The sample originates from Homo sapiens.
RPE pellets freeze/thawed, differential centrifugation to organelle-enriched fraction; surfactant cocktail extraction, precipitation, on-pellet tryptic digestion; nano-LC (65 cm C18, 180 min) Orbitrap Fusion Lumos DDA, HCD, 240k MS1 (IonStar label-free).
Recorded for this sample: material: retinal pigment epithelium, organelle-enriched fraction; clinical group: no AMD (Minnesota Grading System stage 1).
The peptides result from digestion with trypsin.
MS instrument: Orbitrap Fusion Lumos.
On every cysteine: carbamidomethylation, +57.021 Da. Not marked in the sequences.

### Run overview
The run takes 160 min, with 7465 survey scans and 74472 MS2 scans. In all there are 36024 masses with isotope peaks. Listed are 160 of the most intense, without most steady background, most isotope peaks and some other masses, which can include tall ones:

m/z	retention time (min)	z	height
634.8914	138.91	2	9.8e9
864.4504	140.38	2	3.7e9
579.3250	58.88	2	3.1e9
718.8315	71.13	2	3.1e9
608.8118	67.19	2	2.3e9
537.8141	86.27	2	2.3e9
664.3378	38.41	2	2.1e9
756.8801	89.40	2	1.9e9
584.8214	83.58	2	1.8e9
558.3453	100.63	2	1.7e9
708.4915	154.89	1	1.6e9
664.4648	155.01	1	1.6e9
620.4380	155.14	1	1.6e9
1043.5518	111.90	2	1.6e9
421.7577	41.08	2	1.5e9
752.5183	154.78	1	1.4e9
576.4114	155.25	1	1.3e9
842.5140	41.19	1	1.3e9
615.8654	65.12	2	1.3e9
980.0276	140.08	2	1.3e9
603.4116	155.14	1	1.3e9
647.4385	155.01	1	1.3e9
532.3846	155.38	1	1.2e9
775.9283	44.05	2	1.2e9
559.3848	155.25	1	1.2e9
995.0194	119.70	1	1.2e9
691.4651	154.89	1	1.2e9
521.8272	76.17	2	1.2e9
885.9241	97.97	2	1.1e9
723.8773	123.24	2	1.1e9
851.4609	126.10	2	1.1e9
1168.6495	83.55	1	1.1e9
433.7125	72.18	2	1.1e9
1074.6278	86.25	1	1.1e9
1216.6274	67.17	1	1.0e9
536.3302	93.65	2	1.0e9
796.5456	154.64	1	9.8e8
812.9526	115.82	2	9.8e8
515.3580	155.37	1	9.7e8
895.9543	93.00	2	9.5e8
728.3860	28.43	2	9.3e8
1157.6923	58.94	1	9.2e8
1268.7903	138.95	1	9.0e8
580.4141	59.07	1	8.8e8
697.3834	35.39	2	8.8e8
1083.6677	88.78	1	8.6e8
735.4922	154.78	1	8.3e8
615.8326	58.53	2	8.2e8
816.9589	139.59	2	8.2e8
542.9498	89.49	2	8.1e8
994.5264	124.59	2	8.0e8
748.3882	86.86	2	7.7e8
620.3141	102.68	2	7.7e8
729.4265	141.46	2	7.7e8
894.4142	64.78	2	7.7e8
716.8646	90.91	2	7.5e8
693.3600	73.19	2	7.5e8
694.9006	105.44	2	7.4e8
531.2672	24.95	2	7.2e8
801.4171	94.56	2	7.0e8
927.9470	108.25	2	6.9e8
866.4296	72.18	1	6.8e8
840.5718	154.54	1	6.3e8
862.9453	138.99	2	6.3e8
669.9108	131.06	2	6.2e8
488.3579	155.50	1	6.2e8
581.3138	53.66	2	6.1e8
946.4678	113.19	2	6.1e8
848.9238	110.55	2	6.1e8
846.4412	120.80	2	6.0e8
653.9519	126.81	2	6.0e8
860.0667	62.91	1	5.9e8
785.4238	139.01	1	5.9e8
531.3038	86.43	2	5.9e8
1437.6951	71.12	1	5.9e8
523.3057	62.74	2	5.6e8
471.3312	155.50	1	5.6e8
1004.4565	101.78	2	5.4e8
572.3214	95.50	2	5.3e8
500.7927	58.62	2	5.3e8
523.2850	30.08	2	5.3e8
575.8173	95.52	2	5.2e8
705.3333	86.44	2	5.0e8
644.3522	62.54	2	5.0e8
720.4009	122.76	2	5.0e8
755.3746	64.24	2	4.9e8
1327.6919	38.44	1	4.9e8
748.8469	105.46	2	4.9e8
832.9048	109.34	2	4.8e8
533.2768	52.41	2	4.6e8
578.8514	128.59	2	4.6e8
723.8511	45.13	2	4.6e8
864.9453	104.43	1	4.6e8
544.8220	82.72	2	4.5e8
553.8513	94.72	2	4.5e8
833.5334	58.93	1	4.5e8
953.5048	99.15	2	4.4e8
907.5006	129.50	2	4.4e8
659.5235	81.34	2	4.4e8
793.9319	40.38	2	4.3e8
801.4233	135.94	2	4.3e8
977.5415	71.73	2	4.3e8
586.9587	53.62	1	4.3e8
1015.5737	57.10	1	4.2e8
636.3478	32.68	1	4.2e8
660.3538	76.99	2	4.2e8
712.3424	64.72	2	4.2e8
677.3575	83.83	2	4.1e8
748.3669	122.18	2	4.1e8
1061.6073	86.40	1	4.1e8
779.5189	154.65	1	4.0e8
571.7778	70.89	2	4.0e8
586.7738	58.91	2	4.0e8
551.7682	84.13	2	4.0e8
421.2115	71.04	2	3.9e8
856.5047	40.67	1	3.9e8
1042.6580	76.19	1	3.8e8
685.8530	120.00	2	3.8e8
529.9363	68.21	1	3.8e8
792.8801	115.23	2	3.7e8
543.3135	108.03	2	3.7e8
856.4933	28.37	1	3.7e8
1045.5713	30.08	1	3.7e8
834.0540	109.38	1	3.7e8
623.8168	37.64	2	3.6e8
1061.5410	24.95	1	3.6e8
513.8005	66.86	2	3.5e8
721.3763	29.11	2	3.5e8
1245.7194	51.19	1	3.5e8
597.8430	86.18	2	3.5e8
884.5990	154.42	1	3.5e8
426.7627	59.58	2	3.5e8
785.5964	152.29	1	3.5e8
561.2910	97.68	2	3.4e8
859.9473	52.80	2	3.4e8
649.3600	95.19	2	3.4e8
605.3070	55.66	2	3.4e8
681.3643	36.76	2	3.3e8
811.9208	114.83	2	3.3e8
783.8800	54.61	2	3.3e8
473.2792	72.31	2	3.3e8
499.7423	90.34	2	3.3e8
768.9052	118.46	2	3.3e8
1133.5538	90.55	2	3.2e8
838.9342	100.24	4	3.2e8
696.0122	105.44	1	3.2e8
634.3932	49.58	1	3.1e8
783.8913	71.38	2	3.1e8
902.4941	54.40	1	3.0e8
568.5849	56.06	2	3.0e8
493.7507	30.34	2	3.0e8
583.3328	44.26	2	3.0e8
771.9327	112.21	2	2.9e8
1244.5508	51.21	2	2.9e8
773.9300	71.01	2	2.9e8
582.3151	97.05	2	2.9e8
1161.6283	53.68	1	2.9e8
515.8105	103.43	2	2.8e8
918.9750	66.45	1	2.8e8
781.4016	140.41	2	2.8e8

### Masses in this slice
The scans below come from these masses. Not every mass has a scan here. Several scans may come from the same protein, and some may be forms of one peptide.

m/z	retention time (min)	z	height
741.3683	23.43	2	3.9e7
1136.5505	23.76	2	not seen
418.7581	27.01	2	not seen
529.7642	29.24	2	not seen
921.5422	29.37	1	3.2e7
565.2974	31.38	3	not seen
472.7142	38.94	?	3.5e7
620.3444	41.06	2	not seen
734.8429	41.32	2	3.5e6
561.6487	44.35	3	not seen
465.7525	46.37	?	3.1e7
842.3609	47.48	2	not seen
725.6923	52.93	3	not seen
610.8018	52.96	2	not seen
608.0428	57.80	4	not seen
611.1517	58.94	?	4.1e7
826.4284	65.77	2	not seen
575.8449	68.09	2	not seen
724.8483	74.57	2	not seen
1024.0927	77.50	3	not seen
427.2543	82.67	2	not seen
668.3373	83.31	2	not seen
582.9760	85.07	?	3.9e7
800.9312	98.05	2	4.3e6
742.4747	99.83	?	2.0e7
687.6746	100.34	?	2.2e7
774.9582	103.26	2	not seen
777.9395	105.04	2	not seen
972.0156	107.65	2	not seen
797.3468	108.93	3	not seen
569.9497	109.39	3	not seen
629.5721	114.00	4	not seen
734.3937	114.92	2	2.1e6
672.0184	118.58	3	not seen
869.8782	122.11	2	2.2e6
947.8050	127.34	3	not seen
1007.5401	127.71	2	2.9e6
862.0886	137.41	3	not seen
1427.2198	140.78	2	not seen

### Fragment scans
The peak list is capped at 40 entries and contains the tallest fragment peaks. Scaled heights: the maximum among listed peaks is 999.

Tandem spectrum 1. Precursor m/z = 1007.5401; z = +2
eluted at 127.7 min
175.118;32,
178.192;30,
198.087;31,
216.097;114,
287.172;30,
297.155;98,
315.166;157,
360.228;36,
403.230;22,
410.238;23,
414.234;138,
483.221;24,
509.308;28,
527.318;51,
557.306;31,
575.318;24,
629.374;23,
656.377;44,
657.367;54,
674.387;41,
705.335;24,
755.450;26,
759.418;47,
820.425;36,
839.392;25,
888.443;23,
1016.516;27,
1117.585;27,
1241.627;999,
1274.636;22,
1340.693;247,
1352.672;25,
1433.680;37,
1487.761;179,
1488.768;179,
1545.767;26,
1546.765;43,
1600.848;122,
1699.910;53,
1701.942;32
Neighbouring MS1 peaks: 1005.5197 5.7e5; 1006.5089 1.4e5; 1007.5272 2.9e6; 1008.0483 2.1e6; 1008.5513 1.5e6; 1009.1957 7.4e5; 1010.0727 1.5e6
Interpretation: NTVVLFVPQQEAWVVER
How sure: 0.99
From: Stomatin-like protein 2, mitochondrial (STOML2, Q9UJZ1)
Interpreted peaks: 175.118 [y1] | 198.087 [b2-H2O] | 216.097 [b2] | 287.172 [a3] | 297.155 [b3-H2O] | 315.166 [b3] | 360.228 [int. VLF] | 403.230 [y3] | 414.234 [b4] | 483.221 [int. PQQE] | 509.308 [b5-H2O] | 527.318 [b5] | 656.377 [b6-H2O] | 674.387 [b6] | 755.450 [b7-H2O] | 759.418 [y6] | 1016.516 [y8] | 1241.627 [y10] | 1340.693 [y11] | 1487.761 [y12] | 1488.768 [y12 isotope] | 1600.848 [y13] | 1699.910 [y14]

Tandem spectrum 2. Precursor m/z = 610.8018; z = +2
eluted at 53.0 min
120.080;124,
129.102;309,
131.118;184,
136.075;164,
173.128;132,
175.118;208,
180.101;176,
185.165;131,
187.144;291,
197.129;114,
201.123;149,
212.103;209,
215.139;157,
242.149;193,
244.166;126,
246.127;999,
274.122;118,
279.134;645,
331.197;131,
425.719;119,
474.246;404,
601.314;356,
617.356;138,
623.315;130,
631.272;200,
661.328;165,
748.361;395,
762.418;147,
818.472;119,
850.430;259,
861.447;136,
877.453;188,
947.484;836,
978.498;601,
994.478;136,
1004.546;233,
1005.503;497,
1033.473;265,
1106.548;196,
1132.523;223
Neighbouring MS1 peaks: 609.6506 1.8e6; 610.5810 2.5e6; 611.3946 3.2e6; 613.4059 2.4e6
Interpretation: CIPPSYADLGK
How sure: 0.60
Close rivals: none of these (0.40)
From: Non-selective voltage-gated ion channel VDAC2 (VDAC2, P45880), if the peptide is right
Interpreted peaks: 129.102 [y1-H2O] | 136.075 [imm Y] | 246.127 [a2] | 274.122 [b2] | 425.719 [y8^2] | 474.246 [y9^2] | 631.272 [int. PPSYAD] | 850.430 [y8] | 947.484 [y9]
Apparently also in the isolation window: LTGSLSGWSSPK [z=2] - 215.139 [b2] | 244.166 [y2] | 331.197 [y3] | 661.328 [y6] | 748.361 [y7] | 861.447 [y8] | 1005.503 [y10] | 1106.548 [y11]

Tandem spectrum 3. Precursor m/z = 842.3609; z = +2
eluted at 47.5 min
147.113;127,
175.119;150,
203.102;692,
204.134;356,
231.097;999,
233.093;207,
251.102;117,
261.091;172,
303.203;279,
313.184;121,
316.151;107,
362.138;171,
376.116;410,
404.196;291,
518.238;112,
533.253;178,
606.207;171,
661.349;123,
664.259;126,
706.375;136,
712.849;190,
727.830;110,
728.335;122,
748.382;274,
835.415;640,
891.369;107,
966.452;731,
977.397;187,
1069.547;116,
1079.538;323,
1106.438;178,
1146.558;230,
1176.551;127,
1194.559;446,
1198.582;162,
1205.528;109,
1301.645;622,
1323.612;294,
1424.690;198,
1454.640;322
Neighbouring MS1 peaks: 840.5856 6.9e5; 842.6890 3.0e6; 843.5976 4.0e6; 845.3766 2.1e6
Interpretation: YSLDVESGDEANPCK
How sure: 0.90
From: Interphotoreceptor matrix proteoglycan 2 (IMPG2, Q9BZV3)
Interpreted peaks: 147.113 [y1] | 233.093 [b2-H2O] | 251.102 [b2] | 404.196 [y3] | 518.238 [y4] | 977.397 [y9] | 1106.438 [y10]
Apparently also in the isolation window: TEMEDLMSSKDDVGK [z=2] - 204.134 [y2] | 231.097 [b2] | 303.203 [y3] | 362.138 [b3] | 533.253 [y5] | 606.207 [b5] | 661.349 [y6] | 748.382 [y7] | 835.415 [y8] | 966.452 [y9] | 1079.538 [y10] | 1194.559 [y11] | 1323.612 [y12] | 1454.640 [y13]

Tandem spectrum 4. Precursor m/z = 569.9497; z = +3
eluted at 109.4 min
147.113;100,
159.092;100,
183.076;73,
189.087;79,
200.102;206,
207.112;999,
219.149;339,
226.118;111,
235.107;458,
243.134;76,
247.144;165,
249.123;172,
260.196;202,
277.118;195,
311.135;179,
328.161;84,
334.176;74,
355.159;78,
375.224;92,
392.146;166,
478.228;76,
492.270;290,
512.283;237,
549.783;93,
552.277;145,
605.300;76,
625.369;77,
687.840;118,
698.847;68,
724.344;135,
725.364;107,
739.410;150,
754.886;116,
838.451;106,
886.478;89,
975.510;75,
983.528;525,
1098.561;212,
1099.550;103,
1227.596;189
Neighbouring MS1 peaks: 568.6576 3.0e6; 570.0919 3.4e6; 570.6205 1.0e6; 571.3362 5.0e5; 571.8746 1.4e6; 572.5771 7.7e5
Interpretation: AYVFEDPFNIHDLK
How sure: 0.99
From: ATP-dependent 6-phosphofructokinase, liver type (PFKL, P17858)
Interpreted peaks: 147.113 [y1] | 207.112 [a2] | 219.149 [int. VF-CO] | 235.107 [b2] | 247.144 [int. VF] | 249.123 [int. FE-CO] | 260.196 [y2] | 277.118 [int. FE] | 334.176 [b3] | 375.224 [y3] | 392.146 [int. FED] | 492.270 [y8^2] | 512.283 [y4] | 549.783 [y9^2] | 605.300 [y10-H2O^2] | 625.369 [y5] | 687.840 [y11^2] | 724.344 [int. PFNIHD] | 739.410 [y6] | 886.478 [y7] | 983.528 [y8] | 1098.561 [y9] | 1227.596 [y10]

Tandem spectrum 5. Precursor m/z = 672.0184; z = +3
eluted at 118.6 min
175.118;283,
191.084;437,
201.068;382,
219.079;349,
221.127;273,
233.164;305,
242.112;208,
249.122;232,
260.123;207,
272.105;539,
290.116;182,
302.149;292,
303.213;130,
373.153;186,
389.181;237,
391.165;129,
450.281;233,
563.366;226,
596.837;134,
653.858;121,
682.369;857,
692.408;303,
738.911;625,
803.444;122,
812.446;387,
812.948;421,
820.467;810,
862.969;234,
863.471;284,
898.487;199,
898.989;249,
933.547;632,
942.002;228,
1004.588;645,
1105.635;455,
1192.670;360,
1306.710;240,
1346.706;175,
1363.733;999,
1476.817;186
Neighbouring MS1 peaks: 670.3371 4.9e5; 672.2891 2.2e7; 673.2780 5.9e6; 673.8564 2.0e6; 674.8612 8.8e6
Interpretation: MSATFIGNSTAIQELFKR
How sure: 0.99
From: Tubulin beta-4B chain (TUBB4B, P68371) (or a close relative)
Interpreted peaks: 175.118 [y1] | 191.084 [a2] | 201.068 [b2-H2O] | 219.079 [b2] | 221.127 [int. TF-CO] | 242.112 [int. SAT-H2O] | 249.122 [int. TF] | 260.123 [int. SAT] | 272.105 [b3-H2O] | 290.116 [b3] | 303.213 [y2] | 373.153 [b4-H2O] | 391.165 [b4] | 450.281 [y3] | 563.366 [y4] | 596.837 [y10^2] | 653.858 [y11^2] | 682.369 [y12^2] | 692.408 [y5] | 738.911 [y13^2] | 803.444 [y6-NH3] | 812.446 [y14^2] | 812.948 [y14^2 isotope] | 820.467 [y6] | 862.969 [y15^2] | 863.471 [y15^2 isotope] | 898.487 [y16^2] | 898.989 [y16^2 isotope] | 933.547 [y7] | 942.002 [y17^2] | 1004.588 [y8] | 1105.635 [y9] | 1192.670 [y10] | 1306.710 [y11] | 1346.706 [y12-NH3] | 1363.733 [y12] | 1476.817 [y13]

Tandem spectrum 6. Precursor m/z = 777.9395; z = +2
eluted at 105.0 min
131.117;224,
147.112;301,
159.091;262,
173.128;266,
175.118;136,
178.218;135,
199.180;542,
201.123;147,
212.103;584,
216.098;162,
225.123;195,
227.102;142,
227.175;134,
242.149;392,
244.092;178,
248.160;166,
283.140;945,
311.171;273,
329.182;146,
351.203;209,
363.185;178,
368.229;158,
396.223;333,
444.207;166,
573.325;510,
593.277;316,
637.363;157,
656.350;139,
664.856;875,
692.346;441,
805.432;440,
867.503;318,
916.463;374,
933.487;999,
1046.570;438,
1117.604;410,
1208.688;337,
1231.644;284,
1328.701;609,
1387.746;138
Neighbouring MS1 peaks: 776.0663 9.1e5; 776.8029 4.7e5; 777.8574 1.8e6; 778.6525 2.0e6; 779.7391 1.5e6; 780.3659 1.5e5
Interpretation: LIPNAIQIVTESEK
How sure: 0.99
From: Protein Aster-C (GRAMD1C, Q8IYS0)
Interpreted peaks: 147.112 [y1] | 173.128 [int. VT-CO] | 199.180 [a2] | 201.123 [int. VT] | 212.103 [int. PN] | 227.175 [b2] | 242.149 [int. IQ] | 283.140 [int. PNA] | 363.185 [y3] | 396.223 [int. IPNA] | 593.277 [y5] | 637.363 [int. PNAIQI] | 656.350 [y12-NH3^2] | 664.856 [y12^2] | 692.346 [y6] | 805.432 [y7] | 916.463 [y8-NH3] | 933.487 [y8] | 1046.570 [y9] | 1117.604 [y10] | 1231.644 [y11] | 1328.701 [y12]

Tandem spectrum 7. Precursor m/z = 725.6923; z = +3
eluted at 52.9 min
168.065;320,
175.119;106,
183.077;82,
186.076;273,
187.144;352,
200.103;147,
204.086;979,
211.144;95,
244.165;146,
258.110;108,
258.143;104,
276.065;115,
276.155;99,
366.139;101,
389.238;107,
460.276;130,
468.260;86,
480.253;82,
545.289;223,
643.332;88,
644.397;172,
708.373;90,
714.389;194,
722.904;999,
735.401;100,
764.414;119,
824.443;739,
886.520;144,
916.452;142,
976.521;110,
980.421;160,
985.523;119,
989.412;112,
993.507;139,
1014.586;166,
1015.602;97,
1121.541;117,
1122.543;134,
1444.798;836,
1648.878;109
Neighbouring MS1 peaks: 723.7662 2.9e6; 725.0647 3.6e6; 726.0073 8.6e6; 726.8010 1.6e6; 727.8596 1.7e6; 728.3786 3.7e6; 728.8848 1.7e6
Interpretation: N[Glycan:HexNAc2Hex2]STKQEILAALEK
How sure: 0.90
From: Prosaposin (PSAP, P07602)
Interpreted peaks: 168.065 [HexNAc-2H2O oxonium] | 186.076 [HexNAc-H2O oxonium] | 204.086 [HexNAc oxonium] | 258.110 [int. QE] | 258.143 [y2-H2O] | 276.155 [y2] | 366.139 [HexHexNAc oxonium] | 389.238 [y3] | 460.276 [y4] | 644.397 [y6] | 722.904 [Y0^2] | 824.443 [Y1^2] | 886.520 [y8] | 985.523 [b9] | 1014.586 [y9] | 1444.798 [Y0]

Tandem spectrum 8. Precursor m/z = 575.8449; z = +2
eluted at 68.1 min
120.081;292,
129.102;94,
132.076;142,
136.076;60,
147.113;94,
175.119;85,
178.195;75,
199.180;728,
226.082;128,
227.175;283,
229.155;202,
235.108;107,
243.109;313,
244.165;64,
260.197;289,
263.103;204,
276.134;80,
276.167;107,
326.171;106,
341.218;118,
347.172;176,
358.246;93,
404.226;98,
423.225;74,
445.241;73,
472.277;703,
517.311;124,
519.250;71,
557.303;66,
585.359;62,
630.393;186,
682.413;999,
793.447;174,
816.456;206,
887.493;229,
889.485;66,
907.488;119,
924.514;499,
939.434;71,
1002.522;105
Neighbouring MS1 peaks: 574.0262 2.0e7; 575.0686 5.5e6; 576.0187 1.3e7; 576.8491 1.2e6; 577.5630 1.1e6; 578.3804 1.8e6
Interpretation: LINQPLPDLK
How sure: 0.99
From: Microtubule-associated protein 2 (MAP2, P11137)
Interpreted peaks: 129.102 [y1-H2O] | 147.113 [y1] | 199.180 [a2] | 227.175 [b2] | 243.109 [int. NQ] | 260.197 [y2] | 326.171 [int. LPD] | 341.218 [b3] | 423.225 [int. PLPD] | 472.277 [y4] | 585.359 [y5] | 682.413 [y6] | 793.447 [y7-NH3] | 907.488 [y8-NH3] | 924.514 [y8]

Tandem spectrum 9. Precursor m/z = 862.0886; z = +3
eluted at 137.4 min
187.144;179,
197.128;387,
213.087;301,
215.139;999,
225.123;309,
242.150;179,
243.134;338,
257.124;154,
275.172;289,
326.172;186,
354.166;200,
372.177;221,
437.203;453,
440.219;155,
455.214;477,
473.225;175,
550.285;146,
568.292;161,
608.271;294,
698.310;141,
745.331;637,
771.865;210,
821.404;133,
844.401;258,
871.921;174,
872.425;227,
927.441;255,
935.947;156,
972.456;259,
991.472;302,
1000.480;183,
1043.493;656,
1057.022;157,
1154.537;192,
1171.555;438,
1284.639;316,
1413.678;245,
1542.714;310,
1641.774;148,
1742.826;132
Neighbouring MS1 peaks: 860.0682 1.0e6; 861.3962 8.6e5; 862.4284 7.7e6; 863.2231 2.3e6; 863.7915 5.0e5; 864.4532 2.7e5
Interpretation: ELETLQQTVEELQAQVHSMDGAK
How sure: 0.99
From: GRIP1-associated protein 1 (GRIPAP1, Q4V328)
Interpreted peaks: 215.139 [a2] | 225.123 [b2-H2O] | 242.150 [int. LQ] | 243.134 [b2] | 257.124 [int. QQ] | 275.172 [y3] | 354.166 [b3-H2O] | 372.177 [b3] | 455.214 [b4-H2O] | 473.225 [b4] | 568.292 [b5-H2O] | 608.271 [y6] | 745.331 [y7] | 771.865 [y14^2] | 821.404 [y15^2] | 844.401 [y8] | 871.921 [y16^2] | 872.425 [y16^2 isotope] | 927.441 [y17-NH3^2] | 935.947 [y17^2] | 972.456 [y9] | 991.472 [y18-NH3^2] | 1043.493 [y10] | 1171.555 [y11] | 1284.639 [y12] | 1413.678 [y13] | 1542.714 [y14] | 1742.826 [y16]

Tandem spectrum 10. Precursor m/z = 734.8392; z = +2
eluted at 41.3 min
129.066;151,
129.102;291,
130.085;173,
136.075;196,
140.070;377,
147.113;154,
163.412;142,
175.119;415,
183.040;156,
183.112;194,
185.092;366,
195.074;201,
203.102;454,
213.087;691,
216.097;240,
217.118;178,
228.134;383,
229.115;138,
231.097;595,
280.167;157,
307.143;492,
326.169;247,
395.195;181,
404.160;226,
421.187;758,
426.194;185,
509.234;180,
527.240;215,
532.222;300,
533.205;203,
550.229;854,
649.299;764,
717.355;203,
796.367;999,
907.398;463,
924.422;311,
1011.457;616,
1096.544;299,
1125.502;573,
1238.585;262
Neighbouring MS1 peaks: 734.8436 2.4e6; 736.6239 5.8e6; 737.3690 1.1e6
Interpretation: ETLNSQFVENCK
How sure: 0.99
From: Mitochondrial ubiquitin ligase activator of NFKB 1 (MUL1, Q969V5)
Interpreted peaks: 129.102 [y1-H2O] | 130.085 [y1-NH3] | 147.113 [y1] | 203.102 [a2] | 213.087 [b2-H2O] | 216.097 [int. SQ] | 228.134 [int. LN] | 231.097 [b2] | 307.143 [y2] | 326.169 [b3-H2O] | 404.160 [y3-NH3] | 421.187 [y3] | 532.222 [y4-H2O] | 533.205 [y4-NH3] | 550.229 [y4] | 649.299 [y5] | 796.367 [y6] | 907.398 [y7-NH3] | 924.422 [y7] | 1011.457 [y8] | 1125.502 [y9] | 1238.585 [y10]

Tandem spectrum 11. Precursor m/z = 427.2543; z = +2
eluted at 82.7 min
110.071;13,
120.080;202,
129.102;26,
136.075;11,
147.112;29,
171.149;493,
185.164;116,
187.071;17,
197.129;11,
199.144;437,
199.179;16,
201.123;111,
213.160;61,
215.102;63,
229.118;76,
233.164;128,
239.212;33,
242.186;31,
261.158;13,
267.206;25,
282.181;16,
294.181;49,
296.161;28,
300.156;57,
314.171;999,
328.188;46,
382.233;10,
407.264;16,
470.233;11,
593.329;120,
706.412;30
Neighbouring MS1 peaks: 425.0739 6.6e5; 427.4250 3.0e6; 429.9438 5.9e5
Interpretation: no reliable match

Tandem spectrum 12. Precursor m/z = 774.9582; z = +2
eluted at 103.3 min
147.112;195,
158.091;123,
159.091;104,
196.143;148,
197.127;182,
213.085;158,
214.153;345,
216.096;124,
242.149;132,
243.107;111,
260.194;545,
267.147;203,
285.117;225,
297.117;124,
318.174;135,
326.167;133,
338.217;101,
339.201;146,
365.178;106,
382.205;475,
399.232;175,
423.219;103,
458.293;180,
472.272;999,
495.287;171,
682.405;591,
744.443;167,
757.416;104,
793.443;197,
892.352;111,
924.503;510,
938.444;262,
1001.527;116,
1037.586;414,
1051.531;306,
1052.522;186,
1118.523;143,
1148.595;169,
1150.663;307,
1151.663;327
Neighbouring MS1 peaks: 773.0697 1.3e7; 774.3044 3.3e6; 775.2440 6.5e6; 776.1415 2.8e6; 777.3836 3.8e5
Against scan 8, this peptide measures about 398.23 Da heavier. The peaks in common include scan 8's y1, y2, y4, y6 and y8.
Interpretation: QLR[Deamidated]LINQPLPDLK
How sure: 0.99
From: Microtubule-associated protein 2 (MAP2, P11137)
Interpreted peaks: 147.112 [y1] | 213.085 [int. PD] | 214.153 [a2] | 242.149 [b2] | 243.107 [int. NQ] | 260.194 [y2] | 326.167 [int. LPD] | 339.201 [int. QPL] | 382.205 [b3-NH3] | 399.232 [b3] | 423.219 [int. PLPD] | 472.272 [y4] | 495.287 [b4-NH3] | 682.405 [y6] | 793.443 [y7-NH3] | 924.503 [y8] | 1037.586 [y9] | 1150.663 [y10] | 1151.663 [y10 isotope]

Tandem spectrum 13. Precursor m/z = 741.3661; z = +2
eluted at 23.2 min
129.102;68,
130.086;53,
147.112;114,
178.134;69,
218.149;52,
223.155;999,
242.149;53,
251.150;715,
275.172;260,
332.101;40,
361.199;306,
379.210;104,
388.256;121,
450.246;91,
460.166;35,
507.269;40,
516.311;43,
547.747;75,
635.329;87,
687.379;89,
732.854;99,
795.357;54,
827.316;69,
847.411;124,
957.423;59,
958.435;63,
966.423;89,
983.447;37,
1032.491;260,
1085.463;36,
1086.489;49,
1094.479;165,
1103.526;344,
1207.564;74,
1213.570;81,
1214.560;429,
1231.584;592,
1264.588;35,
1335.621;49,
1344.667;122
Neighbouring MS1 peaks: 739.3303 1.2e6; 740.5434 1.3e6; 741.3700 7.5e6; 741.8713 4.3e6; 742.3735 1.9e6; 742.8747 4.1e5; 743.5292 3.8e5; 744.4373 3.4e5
Interpretation: HIQAGQCGNQIGAK
How sure: 0.50
Close rivals: HLQAGQCGNQIGAK (0.50)
From: Tubulin beta-4B chain (TUBB4B, P68371) (or a close relative)
Interpreted peaks, assuming the first: 129.102 [y1-H2O] | 130.086 [y1-NH3] | 147.112 [y1] | 218.149 [y2] | 223.155 [a2] | 242.149 [int. IQ] | 251.150 [b2] | 275.172 [y3] | 332.101 [int. CGN] | 361.199 [b3-H2O] | 379.210 [b3] | 388.256 [y4] | 450.246 [b4] | 507.269 [b5] | 516.311 [y5] | 547.747 [b10^2] | 635.329 [b6] | 687.379 [y7] | 732.854 [precursor-NH3^2] | 795.357 [b7] | 847.411 [y8] | 958.435 [y9-NH3] | 966.423 [b9] | 1032.491 [y10] | 1094.479 [b10] | 1103.526 [y11] | 1207.564 [b11] | 1214.560 [y12-NH3] | 1231.584 [y12] | 1264.588 [b12] | 1335.621 [b13] | 1344.667 [y13]

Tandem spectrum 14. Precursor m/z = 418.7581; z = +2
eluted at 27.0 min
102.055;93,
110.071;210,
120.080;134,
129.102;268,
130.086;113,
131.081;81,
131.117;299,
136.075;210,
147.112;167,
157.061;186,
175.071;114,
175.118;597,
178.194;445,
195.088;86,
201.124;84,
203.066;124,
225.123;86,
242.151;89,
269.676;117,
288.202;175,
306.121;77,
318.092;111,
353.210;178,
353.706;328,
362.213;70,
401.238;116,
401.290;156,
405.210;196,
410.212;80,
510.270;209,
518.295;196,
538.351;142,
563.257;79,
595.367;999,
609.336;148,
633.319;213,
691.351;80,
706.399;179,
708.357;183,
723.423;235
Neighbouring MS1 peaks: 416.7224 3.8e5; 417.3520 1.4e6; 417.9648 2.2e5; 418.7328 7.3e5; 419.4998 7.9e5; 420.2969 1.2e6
Interpretation: LQGHLLR
How sure: 0.99
From: Golgi integral membrane protein 4 (GOLIM4, O00461)
Interpreted peaks: 110.071 [imm H] | 175.118 [y1] | 195.088 [int. GH] | 225.123 [b2-NH3] | 242.151 [b2] | 269.676 [y4^2] | 288.202 [y2] | 353.706 [y6-NH3^2] | 362.213 [y6^2] | 401.290 [y3] | 538.351 [y4] | 595.367 [y5] | 706.399 [y6-NH3] | 723.423 [y6]

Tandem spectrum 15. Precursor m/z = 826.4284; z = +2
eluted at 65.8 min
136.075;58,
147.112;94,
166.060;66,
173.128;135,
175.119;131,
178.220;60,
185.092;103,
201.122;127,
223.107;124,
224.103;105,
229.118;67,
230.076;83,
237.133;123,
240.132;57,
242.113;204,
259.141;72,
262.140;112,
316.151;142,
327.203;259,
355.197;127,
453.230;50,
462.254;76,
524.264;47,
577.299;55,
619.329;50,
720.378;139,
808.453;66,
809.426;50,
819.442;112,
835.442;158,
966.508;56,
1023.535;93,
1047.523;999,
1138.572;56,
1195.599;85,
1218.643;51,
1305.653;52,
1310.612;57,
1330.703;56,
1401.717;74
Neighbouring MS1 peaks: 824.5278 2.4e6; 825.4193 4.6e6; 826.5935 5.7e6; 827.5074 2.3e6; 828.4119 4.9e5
Interpretation: SLDLNKNEYLSLDK
How sure: 0.90
From: Protein Aster-C (GRAMD1C, Q8IYS0)
Interpreted peaks: 136.075 [imm Y] | 147.112 [y1] | 173.128 [a2] | 201.122 [b2] | 262.140 [y2] | 316.151 [b3] | 462.254 [y4]

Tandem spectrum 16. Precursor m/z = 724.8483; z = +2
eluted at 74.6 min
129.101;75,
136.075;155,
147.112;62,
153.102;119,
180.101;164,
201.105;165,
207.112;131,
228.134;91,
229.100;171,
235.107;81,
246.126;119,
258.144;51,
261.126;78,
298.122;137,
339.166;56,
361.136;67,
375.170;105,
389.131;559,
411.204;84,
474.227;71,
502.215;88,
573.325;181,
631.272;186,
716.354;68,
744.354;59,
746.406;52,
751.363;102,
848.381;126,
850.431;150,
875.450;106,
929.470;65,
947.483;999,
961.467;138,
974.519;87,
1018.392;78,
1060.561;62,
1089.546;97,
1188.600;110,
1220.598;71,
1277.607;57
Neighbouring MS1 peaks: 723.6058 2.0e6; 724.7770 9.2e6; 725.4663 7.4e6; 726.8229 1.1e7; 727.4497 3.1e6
Interpretation: PMCIPPSYADLGK
How sure: 0.90
From: Non-selective voltage-gated ion channel VDAC2 (VDAC2, P45880)
Interpreted peaks: 129.101 [y1-H2O] | 136.075 [imm Y] | 147.112 [y1] | 201.105 [a2] | 207.112 [int. YA-CO] | 229.100 [b2] | 235.107 [int. YA] | 361.136 [a3] | 389.131 [b3] | 502.215 [b4] | 631.272 [int. PPSYAD] | 850.431 [y8] | 929.470 [y9-H2O] | 947.483 [y9] | 1060.561 [y10] | 1220.598 [y11]

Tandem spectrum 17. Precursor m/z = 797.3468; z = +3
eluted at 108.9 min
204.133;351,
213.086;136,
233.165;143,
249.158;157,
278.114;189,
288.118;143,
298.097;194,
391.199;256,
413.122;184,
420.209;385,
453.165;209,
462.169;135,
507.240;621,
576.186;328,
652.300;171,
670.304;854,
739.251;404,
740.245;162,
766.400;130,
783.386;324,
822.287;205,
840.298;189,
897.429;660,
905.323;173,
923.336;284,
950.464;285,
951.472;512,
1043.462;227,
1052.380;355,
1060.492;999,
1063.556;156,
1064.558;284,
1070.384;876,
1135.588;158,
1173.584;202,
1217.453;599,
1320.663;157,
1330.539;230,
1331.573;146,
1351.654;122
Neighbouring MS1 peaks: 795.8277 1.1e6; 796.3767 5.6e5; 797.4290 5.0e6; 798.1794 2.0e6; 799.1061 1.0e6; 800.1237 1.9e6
Interpretation: CHDYYTTEFLYNLYSSEGK
How sure: 0.99
From: ATP-dependent 6-phosphofructokinase, liver type (PFKL, P17858)
Interpreted peaks: 204.133 [y2] | 278.114 [int. YN] | 298.097 [b2] | 391.199 [int. LYN] | 413.122 [b3] | 420.209 [y4] | 462.169 [b7-H2O^2] | 507.240 [y5] | 576.186 [b4] | 652.300 [y6-H2O] | 670.304 [y6] | 739.251 [b5] | 783.386 [y7] | 822.287 [b6-H2O] | 840.298 [b6] | 897.429 [y8] | 923.336 [b7-H2O] | 1043.462 [y9-NH3] | 1052.380 [b8-H2O] | 1060.492 [y9] | 1070.384 [b8] | 1173.584 [y10] | 1217.453 [b9] | 1330.539 [b10]

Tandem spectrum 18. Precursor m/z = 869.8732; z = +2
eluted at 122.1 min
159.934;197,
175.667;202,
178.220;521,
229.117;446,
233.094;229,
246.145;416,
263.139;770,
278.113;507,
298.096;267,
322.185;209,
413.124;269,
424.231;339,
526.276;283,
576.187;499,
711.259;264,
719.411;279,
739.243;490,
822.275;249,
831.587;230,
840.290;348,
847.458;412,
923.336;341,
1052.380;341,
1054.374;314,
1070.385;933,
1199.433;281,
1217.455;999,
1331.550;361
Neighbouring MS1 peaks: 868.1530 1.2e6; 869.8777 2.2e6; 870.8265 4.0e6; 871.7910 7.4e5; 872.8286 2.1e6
Compared with scan 17, the neutral mass is about 651.29 Da lighter. Recurring here: scan 17's b2, b3, b4, b5, b6, b8 and b9. Moved by the same mass: that scan's y8 to 246.145 (y2 here).
Interpretation: CHDYYTTEFLYNL
How sure: 0.99
From: ATP-dependent 6-phosphofructokinase, liver type (PFKL, P17858)
Interpreted peaks: 229.117 [y2-NH3] | 246.145 [y2] | 278.113 [int. YN] | 298.096 [b2] | 413.124 [b3] | 576.187 [b4] | 711.259 [a5] | 739.243 [b5] | 840.290 [b6] | 923.336 [b7-H2O] | 1052.380 [b8-H2O] | 1070.385 [b8] | 1199.433 [b9-H2O] | 1217.455 [b9]

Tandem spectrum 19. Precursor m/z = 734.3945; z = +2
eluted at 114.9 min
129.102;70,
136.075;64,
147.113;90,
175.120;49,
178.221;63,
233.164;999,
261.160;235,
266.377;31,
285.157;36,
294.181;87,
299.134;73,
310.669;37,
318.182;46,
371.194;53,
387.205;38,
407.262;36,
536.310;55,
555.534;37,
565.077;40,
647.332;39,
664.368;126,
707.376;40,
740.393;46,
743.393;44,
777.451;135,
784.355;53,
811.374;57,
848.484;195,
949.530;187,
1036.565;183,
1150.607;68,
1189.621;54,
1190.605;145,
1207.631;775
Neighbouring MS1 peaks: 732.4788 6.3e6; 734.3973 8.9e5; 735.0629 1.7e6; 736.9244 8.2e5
Interpretation: FIGNSTAIQELFK
How sure: 0.99
From: Tubulin beta-4B chain (TUBB4B, P68371) (or a close relative)
Interpreted peaks: 129.102 [y1-H2O] | 147.113 [y1] | 233.164 [a2] | 261.160 [b2] | 285.157 [int. IGN] | 294.181 [y2] | 318.182 [b3] | 371.194 [int. IQE] | 407.262 [y3] | 536.310 [y4] | 647.332 [y5-NH3] | 664.368 [y5] | 777.451 [y6] | 848.484 [y7] | 949.530 [y8] | 1036.565 [y9] | 1150.607 [y10] | 1189.621 [y11-H2O] | 1190.605 [y11-NH3] | 1207.631 [y11]

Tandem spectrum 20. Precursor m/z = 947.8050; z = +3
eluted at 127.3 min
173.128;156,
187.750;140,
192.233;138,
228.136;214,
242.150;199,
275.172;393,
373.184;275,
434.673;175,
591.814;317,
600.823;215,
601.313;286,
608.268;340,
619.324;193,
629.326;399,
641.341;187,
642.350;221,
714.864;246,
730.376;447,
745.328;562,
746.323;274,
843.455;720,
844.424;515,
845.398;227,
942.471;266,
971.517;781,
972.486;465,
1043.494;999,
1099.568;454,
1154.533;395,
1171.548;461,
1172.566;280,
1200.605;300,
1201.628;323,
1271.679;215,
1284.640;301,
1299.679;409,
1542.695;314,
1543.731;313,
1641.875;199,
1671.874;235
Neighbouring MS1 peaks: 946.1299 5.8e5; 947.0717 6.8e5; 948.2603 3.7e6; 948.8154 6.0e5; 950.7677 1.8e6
Relative to scan 9, this peptide measures about 257.15 Da heavier. The peaks in common include scan 9's y3, y6, y7, y10, y11, y12 and y14. Shifted by that mass: that scan's b3 to 629.326 (b5 here), b4 to 730.376 (b6 here).
Interpretation: TRELETLQQTVEELQAQVHSMDGAK
How sure: 0.99
From: GRIP1-associated protein 1 (GRIPAP1, Q4V328)
Interpreted peaks: 228.136 [int. QV] | 242.150 [int. LQ] | 275.172 [y3] | 591.814 [b10-H2O^2] | 600.823 [b10^2] | 608.268 [y6] | 629.326 [b5] | 641.341 [b11-H2O^2] | 714.864 [b12^2] | 730.376 [b6] | 745.328 [y7] | 843.455 [b7] | 971.517 [b8] | 1043.494 [y10] | 1099.568 [b9] | 1154.533 [y11-NH3] | 1171.548 [y11] | 1200.605 [b10] | 1284.640 [y12] | 1299.679 [b11] | 1542.695 [y14]

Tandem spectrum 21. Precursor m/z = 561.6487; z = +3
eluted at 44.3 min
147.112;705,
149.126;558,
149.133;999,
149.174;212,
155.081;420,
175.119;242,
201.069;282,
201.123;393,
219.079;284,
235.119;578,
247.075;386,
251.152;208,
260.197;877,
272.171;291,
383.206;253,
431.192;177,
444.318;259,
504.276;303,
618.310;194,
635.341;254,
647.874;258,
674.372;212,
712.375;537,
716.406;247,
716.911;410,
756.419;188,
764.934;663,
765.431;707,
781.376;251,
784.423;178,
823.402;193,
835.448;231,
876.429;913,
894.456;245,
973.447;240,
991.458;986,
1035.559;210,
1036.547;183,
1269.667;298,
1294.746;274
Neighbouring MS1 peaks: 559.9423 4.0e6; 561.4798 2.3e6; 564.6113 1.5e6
Interpretation: GPPHLQIRPPSQDLK
How sure: 0.90
From: Endoplasmic reticulum mannosyl-oligosaccharide 1,2-alpha-mannosidase (MAN1B1, Q9UKM7)
Interpreted peaks: 147.112 [y1] | 155.081 [b2] | 260.197 [y2] | 647.874 [y11^2] | 712.375 [b13^2] | 716.406 [y12^2] | 716.911 [y12^2 isotope] | 756.419 [y13-NH3^2] | 764.934 [y13^2] | 765.431 [y13^2 isotope] | 784.423 [y7] | 1294.746 [y11]

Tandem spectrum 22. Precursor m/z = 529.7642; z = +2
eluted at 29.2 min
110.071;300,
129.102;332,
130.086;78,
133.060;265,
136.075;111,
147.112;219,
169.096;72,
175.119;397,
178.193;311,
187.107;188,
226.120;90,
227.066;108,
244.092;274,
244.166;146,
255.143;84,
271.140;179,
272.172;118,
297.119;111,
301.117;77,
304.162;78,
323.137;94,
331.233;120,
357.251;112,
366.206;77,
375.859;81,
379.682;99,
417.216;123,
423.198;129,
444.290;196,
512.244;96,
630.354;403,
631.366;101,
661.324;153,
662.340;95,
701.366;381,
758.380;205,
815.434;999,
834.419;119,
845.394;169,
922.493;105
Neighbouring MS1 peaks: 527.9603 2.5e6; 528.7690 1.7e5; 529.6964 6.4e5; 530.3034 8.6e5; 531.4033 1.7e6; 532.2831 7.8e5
Interpretation: DQGGAGEGLVR
How sure: 0.99
From: Microtubule-associated protein 2 (MAP2, P11137)
Interpreted peaks: 175.119 [y1] | 227.066 [b2-NH3] | 244.092 [b2] | 301.117 [b3] | 444.290 [y4] | 630.354 [y6] | 815.434 [y9]

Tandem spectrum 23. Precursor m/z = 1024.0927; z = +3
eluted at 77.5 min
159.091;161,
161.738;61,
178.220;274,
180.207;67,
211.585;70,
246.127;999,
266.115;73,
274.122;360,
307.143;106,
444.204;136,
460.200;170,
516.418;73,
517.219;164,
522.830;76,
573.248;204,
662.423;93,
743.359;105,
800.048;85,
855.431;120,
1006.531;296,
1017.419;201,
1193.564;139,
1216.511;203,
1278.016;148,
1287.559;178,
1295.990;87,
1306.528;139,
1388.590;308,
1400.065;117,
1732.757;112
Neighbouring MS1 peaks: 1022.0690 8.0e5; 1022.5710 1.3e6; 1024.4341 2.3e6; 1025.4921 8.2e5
Interpretation: CIWGPSYWCQNTETAAQCNAVEHCK
How sure: 0.99
From: Prosaposin (PSAP, P07602)
Interpreted peaks: 159.091 [imm W] | 246.127 [a2] | 274.122 [b2] | 307.143 [y2] | 444.204 [y3] | 460.200 [b3] | 517.219 [b4] | 573.248 [y4] | 743.359 [y6] | 1017.419 [y8] | 1216.511 [y10] | 1287.559 [y11] | 1388.590 [y12] | 1732.757 [y15]

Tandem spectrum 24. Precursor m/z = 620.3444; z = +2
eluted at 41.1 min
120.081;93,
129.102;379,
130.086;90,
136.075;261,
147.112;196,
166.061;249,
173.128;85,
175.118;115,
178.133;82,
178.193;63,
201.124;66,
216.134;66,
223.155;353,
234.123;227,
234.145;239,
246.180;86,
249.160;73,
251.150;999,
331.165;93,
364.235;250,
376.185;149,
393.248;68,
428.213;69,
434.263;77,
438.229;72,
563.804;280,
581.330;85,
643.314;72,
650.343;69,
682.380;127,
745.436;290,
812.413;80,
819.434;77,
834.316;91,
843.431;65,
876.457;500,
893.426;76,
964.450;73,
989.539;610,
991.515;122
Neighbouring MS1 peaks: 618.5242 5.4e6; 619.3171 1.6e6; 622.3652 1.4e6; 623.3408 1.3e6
Interpretation: LHLGHTFSLSK
How sure: 0.99
From: Leucine--tRNA ligase, cytoplasmic (LARS1, Q9P2J5)
Interpreted peaks: 120.081 [imm F] | 129.102 [y1-H2O] | 130.086 [y1-NH3] | 147.112 [y1] | 173.128 [int. SL-CO] | 201.124 [int. SL] | 216.134 [y2-H2O] | 223.155 [a2] | 234.145 [y2] | 251.150 [b2] | 364.235 [b3] | 434.263 [y4] | 438.229 [b8-H2O^2] | 563.804 [y10^2] | 581.330 [y5] | 682.380 [y6] | 819.434 [y7] | 876.457 [y8] | 989.539 [y9]

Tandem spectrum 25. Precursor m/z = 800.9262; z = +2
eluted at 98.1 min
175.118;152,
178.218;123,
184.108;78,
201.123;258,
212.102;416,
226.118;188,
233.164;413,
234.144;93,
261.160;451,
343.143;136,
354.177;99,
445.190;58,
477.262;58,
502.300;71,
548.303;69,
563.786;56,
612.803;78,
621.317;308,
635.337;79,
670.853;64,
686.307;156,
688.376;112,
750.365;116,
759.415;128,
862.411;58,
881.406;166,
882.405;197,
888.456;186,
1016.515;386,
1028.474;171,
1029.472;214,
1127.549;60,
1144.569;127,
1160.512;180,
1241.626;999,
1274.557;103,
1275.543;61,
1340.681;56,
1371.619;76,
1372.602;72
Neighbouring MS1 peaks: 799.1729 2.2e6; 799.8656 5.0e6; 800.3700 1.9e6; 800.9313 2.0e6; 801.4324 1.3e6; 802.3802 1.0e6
Relative to scan 1, this peptide measures about 413.23 Da lighter. The peaks in common include that scan's y1, y6, y8 and y10. Shifted by that mass: scan 1's b6 to 261.160 (b2 here).
Interpretation: LFVPQQEAWVVER
How sure: 0.99
From: Stomatin-like protein 2, mitochondrial (STOML2, Q9UJZ1)
Interpreted peaks: 175.118 [y1] | 226.118 [int. PQ] | 233.164 [a2] | 261.160 [b2] | 354.177 [int. PQQ] | 502.300 [y4] | 563.786 [y9-H2O^2] | 612.803 [y10-NH3^2] | 621.317 [y10^2] | 670.853 [y11^2] | 688.376 [y5] | 759.415 [y6] | 888.456 [y7] | 1016.515 [y8] | 1127.549 [y9-NH3] | 1144.569 [y9] | 1241.626 [y10]

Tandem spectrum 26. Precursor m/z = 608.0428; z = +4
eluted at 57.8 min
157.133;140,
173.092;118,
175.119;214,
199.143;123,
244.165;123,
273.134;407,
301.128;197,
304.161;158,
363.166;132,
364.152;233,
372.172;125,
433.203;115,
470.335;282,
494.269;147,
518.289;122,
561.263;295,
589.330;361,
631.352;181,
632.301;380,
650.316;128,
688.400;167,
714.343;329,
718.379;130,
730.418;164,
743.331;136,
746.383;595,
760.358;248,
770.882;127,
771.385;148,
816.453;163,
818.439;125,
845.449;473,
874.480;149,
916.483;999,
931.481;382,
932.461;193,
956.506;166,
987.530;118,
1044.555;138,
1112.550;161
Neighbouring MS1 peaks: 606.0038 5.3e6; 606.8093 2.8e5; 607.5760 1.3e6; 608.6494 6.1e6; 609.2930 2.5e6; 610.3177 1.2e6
Interpretation: GKEEELQDVRDQLEQAQEER
How sure: 0.90
From: GRIP1-associated protein 1 (GRIPAP1, Q4V328)
Interpreted peaks: 175.119 [y1] | 304.161 [y2] | 372.172 [y6-NH3^2] | 433.203 [y3] | 561.263 [y4] | 632.301 [y5] | 650.316 [b11^2] | 714.343 [b12^2] | 743.331 [y6-NH3] | 760.358 [y6] | 770.882 [b13^2] | 771.385 [b13^2 isotope]
Apparently also in the isolation window: ATLDQVATLER [z=2] - 173.092 [b2] | 518.289 [y4] | 589.330 [y5] | 688.400 [y6] | 816.453 [y7] | 931.481 [y8]

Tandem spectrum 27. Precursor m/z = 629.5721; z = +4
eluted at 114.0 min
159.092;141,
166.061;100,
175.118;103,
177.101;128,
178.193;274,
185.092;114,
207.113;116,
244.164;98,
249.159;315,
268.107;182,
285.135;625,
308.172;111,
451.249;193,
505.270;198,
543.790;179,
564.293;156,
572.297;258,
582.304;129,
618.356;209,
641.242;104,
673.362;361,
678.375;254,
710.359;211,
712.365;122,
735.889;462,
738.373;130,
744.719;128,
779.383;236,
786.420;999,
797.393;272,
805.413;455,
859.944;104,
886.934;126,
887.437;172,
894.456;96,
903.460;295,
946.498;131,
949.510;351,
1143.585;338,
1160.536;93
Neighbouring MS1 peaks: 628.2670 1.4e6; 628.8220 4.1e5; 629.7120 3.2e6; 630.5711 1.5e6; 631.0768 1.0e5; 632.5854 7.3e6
Interpretation: FHPSIQSFTDVIGHYISGERPK
How sure: 0.99
From: Mitochondrial ubiquitin ligase activator of NFKB 1 (MUL1, Q969V5)
Interpreted peaks: 185.092 [int. PS] | 244.164 [y2] | 285.135 [b2] | 308.172 [int. IGH] | 543.790 [y9^2] | 564.293 [b5-H2O] | 572.297 [y10^2] | 582.304 [b5] | 673.362 [y6] | 678.375 [y12^2] | 710.359 [b6] | 735.889 [y13^2] | 779.383 [b7-H2O] | 786.420 [y14^2] | 797.393 [b7] | 859.944 [y15^2] | 894.456 [y16-H2O^2] | 903.460 [y16^2] | 949.510 [y8] | 1143.585 [y10] | 1160.536 [b10]

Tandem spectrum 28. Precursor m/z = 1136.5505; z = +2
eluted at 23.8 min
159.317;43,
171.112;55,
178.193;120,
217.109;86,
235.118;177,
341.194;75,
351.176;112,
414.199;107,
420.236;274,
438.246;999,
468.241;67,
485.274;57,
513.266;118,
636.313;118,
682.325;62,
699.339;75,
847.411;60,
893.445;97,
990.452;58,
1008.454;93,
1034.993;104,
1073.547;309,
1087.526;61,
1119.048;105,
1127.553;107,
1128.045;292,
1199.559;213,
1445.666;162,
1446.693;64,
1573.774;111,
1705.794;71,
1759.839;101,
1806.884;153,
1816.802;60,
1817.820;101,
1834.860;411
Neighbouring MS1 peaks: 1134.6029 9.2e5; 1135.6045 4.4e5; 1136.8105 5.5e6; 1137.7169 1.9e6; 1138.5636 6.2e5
Interpretation: VAENVADKNEEPSSNHIPHGK
How sure: 0.90
From: Protein GOLM2 (GOLM2, Q6P4E1)
Interpreted peaks: 171.112 [b2] | 235.118 [int. PH] | 341.194 [y3] | 414.199 [b4] | 420.236 [y4-H2O] | 438.246 [y4] | 485.274 [a5] | 513.266 [b5] | 636.313 [int. PSSNHI] | 699.339 [b7] | 1034.993 [b19^2] | 1073.547 [y10] | 1127.553 [precursor-H2O^2] | 1128.045 [precursor-NH3^2] | 1199.559 [b11] | 1445.666 [y13] | 1573.774 [y14] | 1759.839 [y16] | 1817.820 [b17-NH3] | 1834.860 [b17]

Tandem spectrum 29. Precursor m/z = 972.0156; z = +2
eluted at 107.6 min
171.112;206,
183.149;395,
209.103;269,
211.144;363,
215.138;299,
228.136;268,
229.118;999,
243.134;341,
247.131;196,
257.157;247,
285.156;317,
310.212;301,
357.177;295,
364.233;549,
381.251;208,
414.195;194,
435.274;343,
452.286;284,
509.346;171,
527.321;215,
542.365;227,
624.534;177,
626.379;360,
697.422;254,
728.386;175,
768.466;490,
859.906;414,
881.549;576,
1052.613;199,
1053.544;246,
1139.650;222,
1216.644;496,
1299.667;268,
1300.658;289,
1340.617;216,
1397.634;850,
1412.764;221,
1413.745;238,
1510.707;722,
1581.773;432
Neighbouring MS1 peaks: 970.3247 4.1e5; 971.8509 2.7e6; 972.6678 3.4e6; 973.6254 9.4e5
Interpretation: STKPIVAAINGSCLGGGLEV
How sure: 0.99
From: Trifunctional enzyme subunit alpha, mitochondrial (HADHA, P40939)
Interpreted peaks: 228.136 [int. LGG] | 229.118 [y2-H2O] | 247.131 [y2] | 285.156 [int. ING] | 310.212 [int. PIV] | 357.177 [int. GGLE] | 381.251 [int. PIVA] | 452.286 [int. PIVAA] | 527.321 [b5] | 697.422 [b7] | 768.466 [b8] | 881.549 [b9] | 1052.613 [b11] | 1139.650 [b12] | 1299.667 [b13] | 1412.764 [b14]

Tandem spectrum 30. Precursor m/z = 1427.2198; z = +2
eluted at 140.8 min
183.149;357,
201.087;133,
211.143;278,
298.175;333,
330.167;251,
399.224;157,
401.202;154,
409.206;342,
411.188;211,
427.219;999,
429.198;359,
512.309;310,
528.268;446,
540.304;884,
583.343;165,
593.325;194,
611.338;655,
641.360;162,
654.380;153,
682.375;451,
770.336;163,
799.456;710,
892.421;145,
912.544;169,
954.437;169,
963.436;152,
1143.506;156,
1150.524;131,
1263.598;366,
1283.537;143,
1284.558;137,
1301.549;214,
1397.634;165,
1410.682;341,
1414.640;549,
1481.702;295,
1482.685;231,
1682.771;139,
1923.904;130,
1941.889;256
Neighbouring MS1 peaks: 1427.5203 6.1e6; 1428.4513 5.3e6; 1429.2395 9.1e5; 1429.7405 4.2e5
Interpretation: EVEAVIPDHCIFASNTSALPISEIAAV
How sure: 0.90
From: Trifunctional enzyme subunit alpha, mitochondrial (HADHA, P40939)
Interpreted peaks: 298.175 [int. PIS] | 330.167 [a3] | 399.224 [int. VEAV] | 401.202 [a4] | 411.188 [b4-H2O] | 427.219 [int. PISE] | 429.198 [b4] | 528.268 [b5] | 540.304 [int. PISEI] | 611.338 [int. PISEIA] | 641.360 [b6] | 799.456 [y8] | 892.421 [b16^2] | 912.544 [y9] | 1150.524 [b10] | 1263.598 [b11] | 1410.682 [b12] | 1481.702 [b13] | 1682.771 [b15] | 1923.904 [b18-H2O] | 1941.889 [b18]

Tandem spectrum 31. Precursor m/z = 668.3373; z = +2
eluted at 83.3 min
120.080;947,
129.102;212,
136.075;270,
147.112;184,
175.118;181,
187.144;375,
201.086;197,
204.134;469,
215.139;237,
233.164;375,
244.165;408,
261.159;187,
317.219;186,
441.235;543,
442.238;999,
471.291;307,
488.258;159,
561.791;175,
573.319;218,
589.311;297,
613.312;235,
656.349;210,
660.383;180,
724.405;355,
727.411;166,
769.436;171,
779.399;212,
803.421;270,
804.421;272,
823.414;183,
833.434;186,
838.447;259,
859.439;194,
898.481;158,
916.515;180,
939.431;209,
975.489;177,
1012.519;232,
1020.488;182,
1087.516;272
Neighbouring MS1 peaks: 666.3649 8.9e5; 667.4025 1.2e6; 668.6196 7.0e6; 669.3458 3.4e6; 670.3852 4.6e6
Interpretation: unassigned

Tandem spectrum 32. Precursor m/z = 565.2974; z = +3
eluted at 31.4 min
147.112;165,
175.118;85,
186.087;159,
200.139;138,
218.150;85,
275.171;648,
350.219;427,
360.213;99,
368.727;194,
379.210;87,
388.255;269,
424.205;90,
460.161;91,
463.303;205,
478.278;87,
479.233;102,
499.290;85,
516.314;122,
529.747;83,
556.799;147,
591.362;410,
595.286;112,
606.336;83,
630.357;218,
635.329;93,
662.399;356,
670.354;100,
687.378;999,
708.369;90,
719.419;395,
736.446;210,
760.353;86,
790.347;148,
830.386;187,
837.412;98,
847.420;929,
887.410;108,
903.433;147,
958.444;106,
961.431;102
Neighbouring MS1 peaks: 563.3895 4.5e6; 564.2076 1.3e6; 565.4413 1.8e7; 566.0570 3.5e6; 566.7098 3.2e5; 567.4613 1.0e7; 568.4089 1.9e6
Interpretation: IVHIQAGQCGNQIGAK
How sure: 0.50
Close rivals: IVHLQAGQCGNQIGAK (0.50)
From: Tubulin beta-4B chain (TUBB4B, P68371) (or a close relative)
Interpreted peaks, assuming the first: 147.112 [y1] | 186.087 [int. GQ] | 200.139 [y2-H2O] | 218.150 [y2] | 275.171 [y3] | 350.219 [b3] | 360.213 [b7^2] | 379.210 [int. HIQ] | 388.255 [y4] | 424.205 [y8^2] | 460.161 [int. QCGN] | 463.303 [b4] | 478.278 [int. VHIQ] | 499.290 [y5-NH3] | 516.314 [y5] | 591.362 [b5] | 630.357 [y6] | 662.399 [b6] | 670.354 [y7-NH3] | 687.378 [y7] | 719.419 [b7] | 830.386 [y8-NH3] | 958.444 [y9-NH3]

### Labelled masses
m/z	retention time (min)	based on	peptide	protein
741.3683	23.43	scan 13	HIQAGQCGNQIGAK (I or L uncertain)	TUBB4B (or a close relative)
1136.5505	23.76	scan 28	VAENVADKNEEPSSNHIPHGK	GOLM2
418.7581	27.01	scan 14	LQGHLLR	GOLIM4
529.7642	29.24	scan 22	DQGGAGEGLVR	MAP2
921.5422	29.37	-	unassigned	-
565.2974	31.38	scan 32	IVHIQAGQCGNQIGAK (I or L uncertain)	TUBB4B (or a close relative)
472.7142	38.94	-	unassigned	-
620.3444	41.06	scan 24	LHLGHTFSLSK	LARS1
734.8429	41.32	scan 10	ETLNSQFVENCK	MUL1
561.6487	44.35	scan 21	GPPHLQIRPPSQDLK	MAN1B1
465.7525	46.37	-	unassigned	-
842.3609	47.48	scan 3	YSLDVESGDEANPCK	IMPG2
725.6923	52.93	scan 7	N[Glycan:HexNAc2Hex2]STKQEILAALEK	PSAP
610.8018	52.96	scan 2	CIPPSYADLGK (uncertain)	VDAC2, if the peptide is right
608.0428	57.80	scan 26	GKEEELQDVRDQLEQAQEER	GRIPAP1
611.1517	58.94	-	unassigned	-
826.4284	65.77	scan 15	SLDLNKNEYLSLDK	GRAMD1C
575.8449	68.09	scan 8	LINQPLPDLK	MAP2
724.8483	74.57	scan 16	PMCIPPSYADLGK	VDAC2
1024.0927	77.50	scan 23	CIWGPSYWCQNTETAAQCNAVEHCK	PSAP
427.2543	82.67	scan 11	unassigned	-
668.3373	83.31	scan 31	unassigned	-
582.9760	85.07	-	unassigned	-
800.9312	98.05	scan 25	LFVPQQEAWVVER	STOML2
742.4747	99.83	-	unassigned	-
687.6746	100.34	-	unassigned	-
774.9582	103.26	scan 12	QLR[Deamidated]LINQPLPDLK	MAP2
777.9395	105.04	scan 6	LIPNAIQIVTESEK	GRAMD1C
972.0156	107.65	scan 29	STKPIVAAINGSCLGGGLEV	HADHA
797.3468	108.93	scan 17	CHDYYTTEFLYNLYSSEGK	PFKL
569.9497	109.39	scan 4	AYVFEDPFNIHDLK	PFKL
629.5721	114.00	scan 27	FHPSIQSFTDVIGHYISGERPK	MUL1
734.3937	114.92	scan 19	FIGNSTAIQELFK	TUBB4B (or a close relative)
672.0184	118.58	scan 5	MSATFIGNSTAIQELFKR	TUBB4B (or a close relative)
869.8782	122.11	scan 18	CHDYYTTEFLYNL	PFKL
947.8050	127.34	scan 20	TRELETLQQTVEELQAQVHSMDGAK	GRIPAP1
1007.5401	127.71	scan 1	NTVVLFVPQQEAWVVER	STOML2
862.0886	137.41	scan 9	ELETLQQTVEELQAQVHSMDGAK	GRIPAP1
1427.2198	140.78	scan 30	EVEAVIPDHCIFASNTSALPISEIAAV	HADHA

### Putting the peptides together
- Scans 1 and 25: 2 peptides of Stomatin-like protein 2, mitochondrial (STOML2, Q9UJZ1). These scans cover residues 35-51 of its 356 residues.
- Scans 4, 17 and 18: 3 peptides of ATP-dependent 6-phosphofructokinase, liver type (PFKL, P17858). These scans cover residues 592-605 and 630-648 of its 780 residues.
- Scans 5, 13, 19 and 32: 4 peptides of Tubulin beta-4B chain (TUBB4B, P68371). These scans cover residues 4-19 and 363-380 of its 445 residues. Each could also come from a close relative.
- Scans 6 and 15: 2 peptides of Protein Aster-C (GRAMD1C, Q8IYS0). These scans cover residues 140-153 and 295-308 of its 662 residues.
- Scans 7 and 23: 2 peptides of Prosaposin (PSAP, P07602). These scans cover residues 426-438 and 495-519 of its 524 residues.
- Scans 8, 12 and 22: 3 peptides of Microtubule-associated protein 2 (MAP2, P11137). These scans cover residues 33-43 and 1659-1671 of its 1827 residues.
- Scans 9, 20 and 26: 3 peptides of GRIP1-associated protein 1 (GRIPAP1, Q4V328). These scans cover residues 498-522 and 560-579 of its 841 residues.
- Scans 10 and 27: 2 peptides of Mitochondrial ubiquitin ligase activator of NFKB 1 (MUL1, Q969V5). These scans cover residues 77-88 and 159-180 of its 352 residues.
- Scans 29 and 30: 2 peptides of Trifunctional enzyme subunit alpha, mitochondrial (HADHA, P40939). These scans cover residues 133-152 and 461-487 of its 763 residues.